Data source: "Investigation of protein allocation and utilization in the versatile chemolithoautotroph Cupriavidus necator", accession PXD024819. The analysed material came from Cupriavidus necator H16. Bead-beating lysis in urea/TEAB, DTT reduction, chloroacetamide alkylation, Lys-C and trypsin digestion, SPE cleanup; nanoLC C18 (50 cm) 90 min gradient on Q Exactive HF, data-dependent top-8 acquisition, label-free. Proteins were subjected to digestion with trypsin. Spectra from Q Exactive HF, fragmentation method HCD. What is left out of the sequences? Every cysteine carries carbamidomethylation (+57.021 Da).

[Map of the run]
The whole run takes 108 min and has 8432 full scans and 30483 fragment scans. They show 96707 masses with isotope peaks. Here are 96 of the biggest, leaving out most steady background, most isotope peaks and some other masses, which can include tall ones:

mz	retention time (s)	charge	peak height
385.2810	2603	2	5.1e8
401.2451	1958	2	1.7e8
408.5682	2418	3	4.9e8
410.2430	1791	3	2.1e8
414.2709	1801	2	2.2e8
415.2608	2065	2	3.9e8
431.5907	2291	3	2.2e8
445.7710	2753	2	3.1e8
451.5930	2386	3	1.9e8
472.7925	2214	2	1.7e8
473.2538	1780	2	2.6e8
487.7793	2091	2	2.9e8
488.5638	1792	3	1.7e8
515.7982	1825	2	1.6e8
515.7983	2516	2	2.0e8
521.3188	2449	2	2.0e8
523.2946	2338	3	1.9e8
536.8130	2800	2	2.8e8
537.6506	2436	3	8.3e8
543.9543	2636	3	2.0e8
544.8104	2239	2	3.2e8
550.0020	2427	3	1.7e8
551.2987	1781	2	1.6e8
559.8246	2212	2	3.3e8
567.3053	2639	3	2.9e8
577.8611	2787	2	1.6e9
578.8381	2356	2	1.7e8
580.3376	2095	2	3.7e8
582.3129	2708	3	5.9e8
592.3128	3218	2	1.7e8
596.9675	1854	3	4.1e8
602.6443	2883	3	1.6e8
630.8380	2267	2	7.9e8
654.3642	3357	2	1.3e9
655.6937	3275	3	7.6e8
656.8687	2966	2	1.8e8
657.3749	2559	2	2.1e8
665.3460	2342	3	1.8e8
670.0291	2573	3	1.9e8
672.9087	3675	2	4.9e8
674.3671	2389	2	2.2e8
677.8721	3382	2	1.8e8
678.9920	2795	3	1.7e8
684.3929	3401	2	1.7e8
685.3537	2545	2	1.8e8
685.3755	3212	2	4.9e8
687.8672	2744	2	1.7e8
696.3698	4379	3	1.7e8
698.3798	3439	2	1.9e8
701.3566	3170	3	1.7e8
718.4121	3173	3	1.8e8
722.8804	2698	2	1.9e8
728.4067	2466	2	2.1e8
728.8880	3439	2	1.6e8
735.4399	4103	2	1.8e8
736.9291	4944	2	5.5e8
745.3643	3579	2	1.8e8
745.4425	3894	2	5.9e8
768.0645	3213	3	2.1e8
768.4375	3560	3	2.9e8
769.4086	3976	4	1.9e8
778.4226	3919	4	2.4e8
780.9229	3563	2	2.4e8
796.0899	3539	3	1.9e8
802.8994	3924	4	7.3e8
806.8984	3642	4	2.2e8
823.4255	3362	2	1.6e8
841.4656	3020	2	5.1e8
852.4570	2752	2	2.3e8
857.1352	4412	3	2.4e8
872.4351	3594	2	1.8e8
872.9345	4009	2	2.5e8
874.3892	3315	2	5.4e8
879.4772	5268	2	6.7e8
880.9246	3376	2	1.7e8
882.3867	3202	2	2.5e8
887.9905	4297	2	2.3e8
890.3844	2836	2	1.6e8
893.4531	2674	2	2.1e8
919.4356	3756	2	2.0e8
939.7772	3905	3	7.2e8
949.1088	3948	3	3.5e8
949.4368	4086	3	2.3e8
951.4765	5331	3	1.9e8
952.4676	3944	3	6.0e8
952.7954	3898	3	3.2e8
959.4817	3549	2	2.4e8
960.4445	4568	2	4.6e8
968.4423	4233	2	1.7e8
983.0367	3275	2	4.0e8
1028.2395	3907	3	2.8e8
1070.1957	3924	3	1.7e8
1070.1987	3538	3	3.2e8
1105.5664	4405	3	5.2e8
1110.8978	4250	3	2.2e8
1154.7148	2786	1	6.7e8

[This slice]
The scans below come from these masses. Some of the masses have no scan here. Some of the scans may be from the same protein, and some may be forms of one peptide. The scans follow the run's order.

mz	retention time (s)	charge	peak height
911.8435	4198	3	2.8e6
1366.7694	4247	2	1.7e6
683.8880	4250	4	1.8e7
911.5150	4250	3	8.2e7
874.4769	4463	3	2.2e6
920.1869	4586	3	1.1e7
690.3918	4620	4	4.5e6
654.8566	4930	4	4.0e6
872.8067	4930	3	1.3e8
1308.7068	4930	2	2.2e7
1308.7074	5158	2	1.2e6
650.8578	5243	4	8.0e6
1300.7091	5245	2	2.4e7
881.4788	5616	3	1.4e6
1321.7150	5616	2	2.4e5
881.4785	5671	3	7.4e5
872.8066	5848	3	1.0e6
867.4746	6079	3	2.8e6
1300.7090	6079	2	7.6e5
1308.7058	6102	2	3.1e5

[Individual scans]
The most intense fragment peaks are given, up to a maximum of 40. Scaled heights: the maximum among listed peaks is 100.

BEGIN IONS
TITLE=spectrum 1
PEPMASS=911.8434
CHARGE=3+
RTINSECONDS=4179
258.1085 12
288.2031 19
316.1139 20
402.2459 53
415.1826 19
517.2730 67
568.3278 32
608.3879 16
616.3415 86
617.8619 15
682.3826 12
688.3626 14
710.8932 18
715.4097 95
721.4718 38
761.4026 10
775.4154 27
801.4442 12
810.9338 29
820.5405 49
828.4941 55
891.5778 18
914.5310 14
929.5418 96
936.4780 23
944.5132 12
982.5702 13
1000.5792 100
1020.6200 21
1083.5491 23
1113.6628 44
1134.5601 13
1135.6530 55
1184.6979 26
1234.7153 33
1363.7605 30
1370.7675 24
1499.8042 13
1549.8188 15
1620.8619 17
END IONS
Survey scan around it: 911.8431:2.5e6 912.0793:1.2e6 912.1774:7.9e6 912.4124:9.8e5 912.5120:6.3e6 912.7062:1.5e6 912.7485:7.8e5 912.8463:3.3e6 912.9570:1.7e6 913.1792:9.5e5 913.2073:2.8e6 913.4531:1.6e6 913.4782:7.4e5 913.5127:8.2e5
Plausible peptides:
#1 AGRPLLIVAEDVEGEALATLVVN(+0.98)NIR	leaning, 70%
#2 AGRPLLIVAEDVEGEALATLVVNN(+0.98)IR	doubtful, 30%
Localization is not certain.
Protein: Chaperonin GroEL (groEL, Q0KDR7)
Annotation (first sequence): y9 at 1000.5792, y8 at 929.5418, y6 at 715.4097, y5 at 616.3415, y4 at 517.2730, y7 at 828.4941, b11 at 1135.6530, y3 at 402.2459, b8 at 820.5405, y10 at 1113.6628, b7 at 721.4718, b12 at 1234.7153, b11++ at 568.3278, b13 at 1363.7605, b16++ at 810.9338, b15++ at 775.4154, y11 at 1184.6979, y13 at 1370.7675, b10 at 1020.6200, internal-AED at 316.1139, internal-VAED at 415.1826, y2 at 288.2031, b9 at 891.5778, b14++ at 710.8932, b16 at 1620.8619, b6 at 608.3879, b12++ at 617.8619, b15 at 1549.8188, y9-H2O at 982.5702, y14 at 1499.8042, b13++ at 682.3826, internal-GEA at 258.1085, b19-H2O++ at 944.5132

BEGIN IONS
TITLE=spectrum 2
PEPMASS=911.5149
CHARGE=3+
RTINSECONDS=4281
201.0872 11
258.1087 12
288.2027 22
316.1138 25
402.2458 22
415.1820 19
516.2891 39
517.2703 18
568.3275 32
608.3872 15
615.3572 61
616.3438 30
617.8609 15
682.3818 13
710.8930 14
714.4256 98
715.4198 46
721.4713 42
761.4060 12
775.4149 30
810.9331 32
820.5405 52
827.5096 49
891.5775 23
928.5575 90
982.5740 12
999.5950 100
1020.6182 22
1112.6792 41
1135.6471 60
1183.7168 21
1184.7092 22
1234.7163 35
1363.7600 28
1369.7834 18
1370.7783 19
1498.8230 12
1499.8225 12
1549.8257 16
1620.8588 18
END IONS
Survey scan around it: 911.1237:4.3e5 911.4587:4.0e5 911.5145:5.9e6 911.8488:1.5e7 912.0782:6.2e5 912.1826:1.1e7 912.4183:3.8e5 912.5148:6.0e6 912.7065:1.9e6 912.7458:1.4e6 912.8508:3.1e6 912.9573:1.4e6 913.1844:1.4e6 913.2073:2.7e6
Plausible peptides:
#1 AGRPLLIVAEDVEGEALATLVVNNIR	confident, 99%
Protein: Chaperonin GroEL (groEL, Q0KDR7)
Annotation: y9 at 999.5950, y6 at 714.4256, y8 at 928.5575, y5 at 615.3572, b11 at 1135.6471, b8 at 820.5405, y7 at 827.5096, b7 at 721.4713, y10 at 1112.6792, y4 at 516.2891, b12 at 1234.7163, b11++ at 568.3275, b16++ at 810.9331, b15++ at 775.4149, b13 at 1363.7600, internal-AED at 316.1138, b9 at 891.5775, b10 at 1020.6182, y2 at 288.2027, y3 at 402.2458, y11 at 1183.7168, y13 iso1 at 1370.7783, internal-VAED at 415.1820, b16 at 1620.8588, y13 at 1369.7834, b15 at 1549.8257, b6 at 608.3872, b12++ at 617.8609, b14++ at 710.8930, b13++ at 682.3818, y14 iso1 at 1499.8225, y9-NH3 at 982.5740, internal-GEA at 258.1087, y14 at 1498.8230, internal-AE at 201.0872

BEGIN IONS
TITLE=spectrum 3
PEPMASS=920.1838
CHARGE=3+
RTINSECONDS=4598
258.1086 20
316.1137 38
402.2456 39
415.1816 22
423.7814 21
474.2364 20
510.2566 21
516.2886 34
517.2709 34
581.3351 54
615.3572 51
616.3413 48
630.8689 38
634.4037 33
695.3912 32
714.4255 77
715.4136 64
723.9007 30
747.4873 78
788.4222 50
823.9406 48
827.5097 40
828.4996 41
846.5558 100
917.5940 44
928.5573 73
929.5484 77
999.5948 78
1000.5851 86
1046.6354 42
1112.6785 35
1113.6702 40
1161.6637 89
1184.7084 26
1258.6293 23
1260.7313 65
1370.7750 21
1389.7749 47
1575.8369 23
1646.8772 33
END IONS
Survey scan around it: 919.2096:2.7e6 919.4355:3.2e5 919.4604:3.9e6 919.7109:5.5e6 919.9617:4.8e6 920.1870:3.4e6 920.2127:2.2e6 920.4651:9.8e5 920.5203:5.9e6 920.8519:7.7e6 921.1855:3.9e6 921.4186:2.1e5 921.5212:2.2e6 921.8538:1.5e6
Plausible peptides:
#1 (+26.02)-AGRPLLIVAEDVEGEALATLVVNNIR	doubtful, 35%
Protein: Chaperonin GroEL (groEL, Q0KDR7), if the peptide is right
Annotation: b8 at 846.5558, b11 at 1161.6637, b7 at 747.4873, y9 at 999.5948, y6 at 714.4255, y8 at 928.5573, b12 at 1260.7313, b11++ at 581.3351, y5 at 615.3572, b15++ at 788.4222, b16++ at 823.9406, b13 at 1389.7749, b9 at 917.5940, b10 at 1046.6354, y7 at 827.5097, y3 at 402.2456, internal-AED at 316.1137, b12++ at 630.8689, y10 at 1112.6785, y4 at 516.2886, b6 at 634.4037, b16 at 1646.8772, b13++ at 695.3912, b14++ at 723.9007, b15 at 1575.8369, internal-VAED at 415.1816, b8++ at 423.7814, internal-GEA at 258.1086

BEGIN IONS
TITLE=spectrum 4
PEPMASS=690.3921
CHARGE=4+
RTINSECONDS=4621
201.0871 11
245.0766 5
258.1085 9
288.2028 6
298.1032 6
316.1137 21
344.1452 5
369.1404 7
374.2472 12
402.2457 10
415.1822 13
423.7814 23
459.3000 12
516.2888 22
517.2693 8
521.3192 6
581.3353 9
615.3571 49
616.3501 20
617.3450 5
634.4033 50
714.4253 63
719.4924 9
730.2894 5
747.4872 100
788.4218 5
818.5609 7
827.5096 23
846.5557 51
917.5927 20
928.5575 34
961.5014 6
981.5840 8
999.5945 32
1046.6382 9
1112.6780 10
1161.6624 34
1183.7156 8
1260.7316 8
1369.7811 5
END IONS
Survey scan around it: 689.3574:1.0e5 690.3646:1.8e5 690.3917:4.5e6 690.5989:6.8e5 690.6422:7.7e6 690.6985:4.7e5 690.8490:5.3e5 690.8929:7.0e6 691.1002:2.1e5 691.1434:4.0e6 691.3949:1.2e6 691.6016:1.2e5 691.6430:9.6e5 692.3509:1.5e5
Against scan 2, the neutral mass is about 26.02 Da heavier. The peaks in common include that scan's y5, y6, y7, y8, y9, y10, y11 and y13. Moved by the same mass: that scan's b6 to 634.4033, b7 to 747.4872, b8 to 846.5557, b9 to 917.5927, b10 to 1046.6382.
Plausible peptides:
#1 (+26.02)-AGRPLLIVAEDVEGEALATLVVNNIR	leaning, 80%
Protein: Chaperonin GroEL (groEL, Q0KDR7), if the peptide is right
Annotation: b7 at 747.4872, y6 at 714.4253, b8 at 846.5557, b6 at 634.4033, y5 at 615.3571, y8 at 928.5575, b11 at 1161.6624, y9 at 999.5945, b8++ at 423.7814, y7 at 827.5096, y4 at 516.2888, internal-AED at 316.1137, b9 at 917.5927, internal-VAED at 415.1822, b9++ at 459.3000, b7++ at 374.2472, internal-AE at 201.0871, y3 at 402.2457, y10 at 1112.6780, a7 at 719.4924, b11++ at 581.3353, internal-GEA at 258.1085, b10 at 1046.6382, y11 at 1183.7156, y9-H2O at 981.5840, b12 at 1260.7316, a8 at 818.5609, internal-AED-H2O at 298.1032, b5 at 521.3192, y2 at 288.2028, internal-EDV at 344.1452, internal-ED at 245.0766, y13 at 1369.7811, b15++ at 788.4218

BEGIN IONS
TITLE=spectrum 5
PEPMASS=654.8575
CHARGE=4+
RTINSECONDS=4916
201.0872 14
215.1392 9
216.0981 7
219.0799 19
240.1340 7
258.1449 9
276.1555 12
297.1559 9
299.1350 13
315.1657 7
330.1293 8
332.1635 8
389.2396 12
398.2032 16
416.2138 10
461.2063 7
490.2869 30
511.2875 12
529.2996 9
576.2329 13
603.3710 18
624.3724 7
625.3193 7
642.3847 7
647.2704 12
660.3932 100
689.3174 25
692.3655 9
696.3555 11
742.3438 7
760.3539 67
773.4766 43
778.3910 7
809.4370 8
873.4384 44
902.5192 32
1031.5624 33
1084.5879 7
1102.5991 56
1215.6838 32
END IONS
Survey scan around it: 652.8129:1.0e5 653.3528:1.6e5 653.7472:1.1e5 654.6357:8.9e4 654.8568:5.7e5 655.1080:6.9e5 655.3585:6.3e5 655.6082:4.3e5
Plausible peptides:
#1 AM(+15.99)LEDIAILTGGTVIAEEIGLTLEK	confident, 99%
Protein: Chaperonin GroEL (groEL, Q0KDR7)
Annotation: y6 at 660.3932, b7 at 760.3539, y10 at 1102.5991, b8 at 873.4384, y7 at 773.4766, y9 at 1031.5624, y11 at 1215.6838, y8 at 902.5192, y4 at 490.2869, b6 at 689.3174, b2 at 219.0799, y5 at 603.3710, internal-AE at 201.0872, b5 at 576.2329, y3 at 389.2396, y2 at 276.1555, b7-CH4SO at 696.3555, internal-LT at 215.1392, y2-H2O at 258.1449, b8-CH4SO at 809.4370, internal-AEE at 330.1293, b3 at 332.1635, b6-CH4SO at 625.3193, b7-H2O at 742.3438, y6-H2O at 642.3847, y10-H2O at 1084.5879, internal-GGTV at 315.1657, internal-TGG at 216.0981, b4 at 461.2063

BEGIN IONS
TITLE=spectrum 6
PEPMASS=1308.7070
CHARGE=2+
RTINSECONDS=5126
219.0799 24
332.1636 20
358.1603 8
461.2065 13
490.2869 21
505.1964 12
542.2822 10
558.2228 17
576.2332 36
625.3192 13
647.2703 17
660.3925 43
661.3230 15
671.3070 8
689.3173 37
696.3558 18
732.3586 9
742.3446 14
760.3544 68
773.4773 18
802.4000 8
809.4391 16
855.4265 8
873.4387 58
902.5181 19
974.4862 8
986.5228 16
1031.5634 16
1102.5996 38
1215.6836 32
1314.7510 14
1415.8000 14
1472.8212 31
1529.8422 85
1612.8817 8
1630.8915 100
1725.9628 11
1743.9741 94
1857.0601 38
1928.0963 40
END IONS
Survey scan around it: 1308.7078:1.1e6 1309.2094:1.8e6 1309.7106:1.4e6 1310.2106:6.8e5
Same neutral mass as scan 5, at another charge, but 4 min later. Recurring here: scan 5's b8, y4, y6, y7, y8, y9, y10 and y11.
Plausible peptides:
#1 AM(+15.99)LEDIAILTGGTVIAEEIGLTLEK	confident, 99%
Protein: Chaperonin GroEL (groEL, Q0KDR7)
Annotation: y16 at 1630.8915, y17 at 1743.9741, y15 at 1529.8422, b7 at 760.3544, b8 at 873.4387, y6 at 660.3925, y19 at 1928.0963, y18 at 1857.0601, y10 at 1102.5996, b6 at 689.3173, b5 at 576.2332, y11 at 1215.6836, y14 at 1472.8212, b2 at 219.0799, y4 at 490.2869, b3 at 332.1636, y8 at 902.5181, b7-CH4SO at 696.3558, y7 at 773.4773, b5-H2O at 558.2228, y9 at 1031.5634, b8-CH4SO at 809.4391, b9 at 986.5228, a6 at 661.3230, b7-H2O at 742.3446, y13 at 1415.8000, y12 at 1314.7510, b6-CH4SO at 625.3192, b4 at 461.2065, internal-M(+15.99)LED at 505.1964, y17-H2O at 1725.9628, a7 at 732.3586, internal-LED at 358.1603, y16-H2O at 1612.8817, b6-H2O at 671.3070, b8-H2O at 855.4265

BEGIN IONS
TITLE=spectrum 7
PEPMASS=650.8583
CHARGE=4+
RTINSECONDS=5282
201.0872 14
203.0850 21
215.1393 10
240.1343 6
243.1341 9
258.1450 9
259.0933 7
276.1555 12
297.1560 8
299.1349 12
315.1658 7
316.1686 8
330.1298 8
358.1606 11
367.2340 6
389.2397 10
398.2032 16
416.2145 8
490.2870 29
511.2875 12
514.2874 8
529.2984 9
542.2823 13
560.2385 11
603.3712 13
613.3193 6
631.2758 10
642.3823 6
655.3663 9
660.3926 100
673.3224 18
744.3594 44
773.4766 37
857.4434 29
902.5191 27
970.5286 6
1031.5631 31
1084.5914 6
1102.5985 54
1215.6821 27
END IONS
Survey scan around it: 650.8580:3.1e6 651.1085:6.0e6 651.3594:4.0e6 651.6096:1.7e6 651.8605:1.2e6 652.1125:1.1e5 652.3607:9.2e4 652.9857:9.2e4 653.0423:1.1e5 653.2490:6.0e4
Relative to scan 6, the neutral mass is about 16.00 Da lighter. Shared peaks include that scan's y4, y6, y7, y8, y9, y10 and y11. Moved by the same mass: that scan's b2 to 203.0850, b3 to 316.1686, b5 to 560.2385, b6 to 673.3224, b7 to 744.3594.
Plausible peptides:
#1 AMLEDIAILTGGTVIAEEIGLTLEK	confident, 99%
Protein: Chaperonin GroEL (groEL, Q0KDR7)
Annotation: y6 at 660.3926, y10 at 1102.5985, b7 at 744.3594, y7 at 773.4766, y9 at 1031.5631, y4 at 490.2870, b8 at 857.4434, y11 at 1215.6821, y8 at 902.5191, b2 at 203.0850, b6 at 673.3224, internal-AE at 201.0872, y5 at 603.3712, y2 at 276.1555, internal-LED at 358.1606, b5 at 560.2385, internal-LT at 215.1393, y3 at 389.2397, y2-H2O at 258.1450, internal-LE at 243.1341, internal-AEE at 330.1298, b3 at 316.1686, internal-EE at 259.0933, internal-GGTV at 315.1658, y10-H2O at 1084.5914, b9 at 970.5286, y6-H2O at 642.3823

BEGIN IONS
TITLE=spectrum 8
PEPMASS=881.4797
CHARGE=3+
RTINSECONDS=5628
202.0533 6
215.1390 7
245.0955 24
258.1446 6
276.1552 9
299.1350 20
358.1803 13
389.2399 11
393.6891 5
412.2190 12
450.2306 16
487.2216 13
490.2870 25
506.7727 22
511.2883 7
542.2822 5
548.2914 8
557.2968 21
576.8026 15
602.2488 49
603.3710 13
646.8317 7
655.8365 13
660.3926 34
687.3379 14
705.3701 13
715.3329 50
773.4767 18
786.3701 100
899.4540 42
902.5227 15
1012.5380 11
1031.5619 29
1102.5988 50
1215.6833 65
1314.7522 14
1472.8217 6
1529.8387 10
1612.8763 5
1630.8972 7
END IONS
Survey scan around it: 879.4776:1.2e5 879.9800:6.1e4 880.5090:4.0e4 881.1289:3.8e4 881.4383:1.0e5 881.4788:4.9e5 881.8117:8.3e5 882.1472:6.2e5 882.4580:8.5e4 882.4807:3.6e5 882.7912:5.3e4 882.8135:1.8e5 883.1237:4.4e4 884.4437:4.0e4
Compared with scan 5, the neutral mass is about 26.02 Da heavier. The peaks in common include scan 5's y4, y5, y6, y7, y8, y9, y10 and y11. Moved by the same mass: that scan's b2 to 245.0955, b3 to 358.1803, b4 to 487.2216, b5 to 602.2488, b6 to 715.3329.
Plausible peptides:
#1 (+26.02)-AM(+15.99)LEDIAILTGGTVIAEEIGLTLEK	fairly confident, 90%
Protein: Chaperonin GroEL (groEL, Q0KDR7)
Annotation: b7 at 786.3701, y11 at 1215.6833, b6 at 715.3329, y10 at 1102.5988, b5 at 602.2488, b8 at 899.4540, y6 at 660.3926, y9 at 1031.5619, y4 at 490.2870, b2 at 245.0955, y7 at 773.4767, y8 at 902.5227, y12 at 1314.7522, a6 at 687.3379, y5 at 603.3710, b3 at 358.1803, b4 at 487.2216, y3 at 389.2399, b9 at 1012.5380, y15 at 1529.8387, y2 at 276.1552, internal-LT at 215.1390, y16 at 1630.8972, y14 at 1472.8217, y2-H2O at 258.1446, y16-H2O at 1612.8763

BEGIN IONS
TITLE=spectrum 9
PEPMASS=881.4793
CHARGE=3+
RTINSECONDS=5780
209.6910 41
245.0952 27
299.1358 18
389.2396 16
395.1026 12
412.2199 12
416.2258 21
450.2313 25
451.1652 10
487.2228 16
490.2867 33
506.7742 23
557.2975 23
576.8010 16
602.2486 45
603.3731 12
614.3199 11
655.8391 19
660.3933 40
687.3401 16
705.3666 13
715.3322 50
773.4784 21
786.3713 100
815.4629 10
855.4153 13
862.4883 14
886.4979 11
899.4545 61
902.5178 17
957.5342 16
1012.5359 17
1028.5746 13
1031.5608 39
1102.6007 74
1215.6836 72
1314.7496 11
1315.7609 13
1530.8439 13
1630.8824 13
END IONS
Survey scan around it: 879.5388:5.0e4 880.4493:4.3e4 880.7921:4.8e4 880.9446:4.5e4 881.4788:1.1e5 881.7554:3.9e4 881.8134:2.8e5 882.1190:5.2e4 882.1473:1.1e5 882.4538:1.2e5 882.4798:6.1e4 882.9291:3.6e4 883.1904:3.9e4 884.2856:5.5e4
Same precursor as scan 8, but 3 min later. Shared peaks include that scan's y6, y7, y8, y9, y10, y11, y12 and y16.
Plausible peptides:
#1 (+26.02)-AM(+15.99)LEDIAILTGGTVIAEEIGLTLEK	fairly confident, 85%
Protein: Chaperonin GroEL (groEL, Q0KDR7)
Annotation: b7 at 786.3713, y10 at 1102.6007, y11 at 1215.6836, b8 at 899.4545, b6 at 715.3322, b5 at 602.2486, y6 at 660.3933, y9 at 1031.5608, y4 at 490.2867, b2 at 245.0952, y7 at 773.4784, b9 at 1012.5359, y8 at 902.5178, b4 at 487.2228, a6 at 687.3401, y3 at 389.2396, y12 iso1 at 1315.7609, y16 at 1630.8824, y5 at 603.3731, y12 at 1314.7496

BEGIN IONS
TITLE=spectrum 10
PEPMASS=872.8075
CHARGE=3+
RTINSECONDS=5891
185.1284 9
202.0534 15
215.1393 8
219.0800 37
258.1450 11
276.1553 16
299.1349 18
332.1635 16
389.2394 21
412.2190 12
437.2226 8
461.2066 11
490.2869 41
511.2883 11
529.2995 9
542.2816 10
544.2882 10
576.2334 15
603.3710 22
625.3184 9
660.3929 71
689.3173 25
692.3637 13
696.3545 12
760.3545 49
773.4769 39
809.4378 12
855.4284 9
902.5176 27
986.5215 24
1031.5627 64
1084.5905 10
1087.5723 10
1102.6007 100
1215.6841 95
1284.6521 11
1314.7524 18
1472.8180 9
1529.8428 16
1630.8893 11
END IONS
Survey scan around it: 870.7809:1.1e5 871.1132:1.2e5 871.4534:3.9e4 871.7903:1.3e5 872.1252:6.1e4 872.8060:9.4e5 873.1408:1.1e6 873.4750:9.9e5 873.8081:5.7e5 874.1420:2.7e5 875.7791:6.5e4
The same neutral mass as scan 5, at another charge, but 16 min later. The peaks in common include that scan's y4, y5, y6, y7, y8, y9, y10 and y11.
Plausible peptides:
#1 AM(+15.99)LEDIAILTGGTVIAEEIGLTLEK	confident, 99%
Protein: Chaperonin GroEL (groEL, Q0KDR7)
Annotation: y10 at 1102.6007, y11 at 1215.6841, y6 at 660.3929, y9 at 1031.5627, b7 at 760.3545, y4 at 490.2869, y7 at 773.4769, b2 at 219.0800, y8 at 902.5176, b6 at 689.3173, b9 at 986.5215, y5 at 603.3710, y3 at 389.2394, y12 at 1314.7524, y2 at 276.1553, b3 at 332.1635, y15 at 1529.8428, b5 at 576.2334, b8-CH4SO at 809.4378, b7-CH4SO at 696.3545, y2-H2O at 258.1450, b4 at 461.2066, b13-H2O at 1284.6521, y16 at 1630.8893, b10 at 1087.5723, y10-H2O at 1084.5905, internal-IA at 185.1284, b6-CH4SO at 625.3184, y14 at 1472.8180, b8-H2O at 855.4284, internal-LT at 215.1393

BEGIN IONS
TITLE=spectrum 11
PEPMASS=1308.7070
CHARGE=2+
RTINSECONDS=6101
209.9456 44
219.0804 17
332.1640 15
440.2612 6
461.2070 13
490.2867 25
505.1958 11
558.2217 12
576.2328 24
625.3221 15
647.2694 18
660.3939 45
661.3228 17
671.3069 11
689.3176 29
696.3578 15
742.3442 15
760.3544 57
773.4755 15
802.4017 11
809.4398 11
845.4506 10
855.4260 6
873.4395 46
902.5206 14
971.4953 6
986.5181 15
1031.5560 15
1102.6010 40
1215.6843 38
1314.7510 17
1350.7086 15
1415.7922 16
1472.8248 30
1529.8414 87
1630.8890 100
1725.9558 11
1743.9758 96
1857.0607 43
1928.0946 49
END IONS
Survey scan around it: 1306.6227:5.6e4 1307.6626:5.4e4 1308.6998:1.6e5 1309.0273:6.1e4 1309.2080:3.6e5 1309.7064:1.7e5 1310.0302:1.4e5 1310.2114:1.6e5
The same precursor as scan 6, but 16 min later. The peaks in common include scan 6's y12, y13, y14, y15, y16, y17, y18 and y19.
Plausible peptides:
#1 AM(+15.99)LEDIAILTGGTVIAEEIGLTLEK	confident, 99%
Protein: Chaperonin GroEL (groEL, Q0KDR7)
Annotation: y16 at 1630.8890, y17 at 1743.9758, y15 at 1529.8414, b7 at 760.3544, y19 at 1928.0946, b8 at 873.4395, y6 at 660.3939, y18 at 1857.0607, y10 at 1102.6010, y11 at 1215.6843, y14 at 1472.8248, b6 at 689.3176, y4 at 490.2867, b5 at 576.2328, a6 at 661.3228, b2 at 219.0804, y12 at 1314.7510, y13 at 1415.7922, y9 at 1031.5560, b6-CH4SO at 625.3221, y7 at 773.4755, b7-CH4SO at 696.3578, b9 at 986.5181, b7-H2O at 742.3442, b3 at 332.1640, y8 at 902.5206, b4 at 461.2070, b5-H2O at 558.2217, b8-CH4SO at 809.4398, b6-H2O at 671.3069, y17-H2O at 1725.9558, internal-M(+15.99)LED at 505.1958, b8-H2O at 855.4260

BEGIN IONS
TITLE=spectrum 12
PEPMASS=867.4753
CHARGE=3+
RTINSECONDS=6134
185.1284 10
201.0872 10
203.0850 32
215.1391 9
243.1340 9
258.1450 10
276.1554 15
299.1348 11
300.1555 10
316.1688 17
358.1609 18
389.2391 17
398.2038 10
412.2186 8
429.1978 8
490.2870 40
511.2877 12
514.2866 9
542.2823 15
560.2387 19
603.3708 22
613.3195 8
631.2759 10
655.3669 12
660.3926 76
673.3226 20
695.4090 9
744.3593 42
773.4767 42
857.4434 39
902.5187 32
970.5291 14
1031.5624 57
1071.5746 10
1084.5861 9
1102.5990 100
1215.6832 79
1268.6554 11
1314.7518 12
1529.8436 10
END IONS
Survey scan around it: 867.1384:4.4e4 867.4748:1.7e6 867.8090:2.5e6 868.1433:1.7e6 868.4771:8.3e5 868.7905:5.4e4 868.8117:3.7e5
The same neutral mass as scan 7, in a different charge state, but 14 min later. Recurring here: that scan's y4, y5, y6, y7, y8, y9, y10 and y11.
Plausible peptides:
#1 AMLEDIAILTGGTVIAEEIGLTLEK	confident, 99%
Protein: Chaperonin GroEL (groEL, Q0KDR7)
Annotation: y10 at 1102.5990, y11 at 1215.6832, y6 at 660.3926, y9 at 1031.5624, b7 at 744.3593, y7 at 773.4767, y4 at 490.2870, b8 at 857.4434, b2 at 203.0850, y8 at 902.5187, y5 at 603.3708, b6 at 673.3226, b5 at 560.2387, internal-LED at 358.1609, b3 at 316.1688, y3 at 389.2391, y2 at 276.1554, b9 at 970.5291, y12 at 1314.7518, b13-H2O at 1268.6554, y2-H2O at 258.1450, b10 at 1071.5746, internal-IA at 185.1284, y15 at 1529.8436, internal-AE at 201.0872, internal-DIA at 300.1555, internal-LT at 215.1391, internal-LE at 243.1340, y10-H2O at 1084.5861, internal-EDIA at 429.1978

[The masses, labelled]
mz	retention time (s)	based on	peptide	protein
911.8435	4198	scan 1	AGRPLLIVAEDVEGEALATLVVN(+0.98)NIR (site uncertain)	groEL
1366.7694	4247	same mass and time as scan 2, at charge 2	AGRPLLIVAEDVEGEALATLVVNNIR	groEL
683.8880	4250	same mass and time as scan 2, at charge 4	AGRPLLIVAEDVEGEALATLVVNNIR	groEL
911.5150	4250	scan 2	AGRPLLIVAEDVEGEALATLVVNNIR	groEL
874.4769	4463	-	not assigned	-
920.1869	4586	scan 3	(+26.02)-AGRPLLIVAEDVEGEALATLVVNNIR (only a guess)	groEL, if the peptide is right
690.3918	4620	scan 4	(+26.02)-AGRPLLIVAEDVEGEALATLVVNNIR (uncertain)	groEL, if the peptide is right
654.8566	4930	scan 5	AM(+15.99)LEDIAILTGGTVIAEEIGLTLEK	groEL
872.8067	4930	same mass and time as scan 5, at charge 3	AM(+15.99)LEDIAILTGGTVIAEEIGLTLEK	groEL
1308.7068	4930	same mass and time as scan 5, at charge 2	AM(+15.99)LEDIAILTGGTVIAEEIGLTLEK	groEL
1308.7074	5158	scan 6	AM(+15.99)LEDIAILTGGTVIAEEIGLTLEK	groEL
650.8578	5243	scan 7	AMLEDIAILTGGTVIAEEIGLTLEK	groEL
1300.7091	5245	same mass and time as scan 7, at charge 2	AMLEDIAILTGGTVIAEEIGLTLEK	groEL
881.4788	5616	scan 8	(+26.02)-AM(+15.99)LEDIAILTGGTVIAEEIGLTLEK	groEL
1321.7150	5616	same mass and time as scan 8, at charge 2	(+26.02)-AM(+15.99)LEDIAILTGGTVIAEEIGLTLEK	groEL
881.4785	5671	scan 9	(+26.02)-AM(+15.99)LEDIAILTGGTVIAEEIGLTLEK	groEL
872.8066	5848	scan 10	AM(+15.99)LEDIAILTGGTVIAEEIGLTLEK	groEL
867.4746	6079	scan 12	AMLEDIAILTGGTVIAEEIGLTLEK	groEL
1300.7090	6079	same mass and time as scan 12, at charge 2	AMLEDIAILTGGTVIAEEIGLTLEK	groEL
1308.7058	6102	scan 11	AM(+15.99)LEDIAILTGGTVIAEEIGLTLEK	groEL

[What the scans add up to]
- Scans 1, 2, 5, 6, 7, 8, 9, 10, 11 and 12: 2 peptides of Chaperonin GroEL (groEL, Q0KDR7). These scans cover residues 243-268 and 287-311 of its 547 residues. Scans 3 and 4 may belong here too.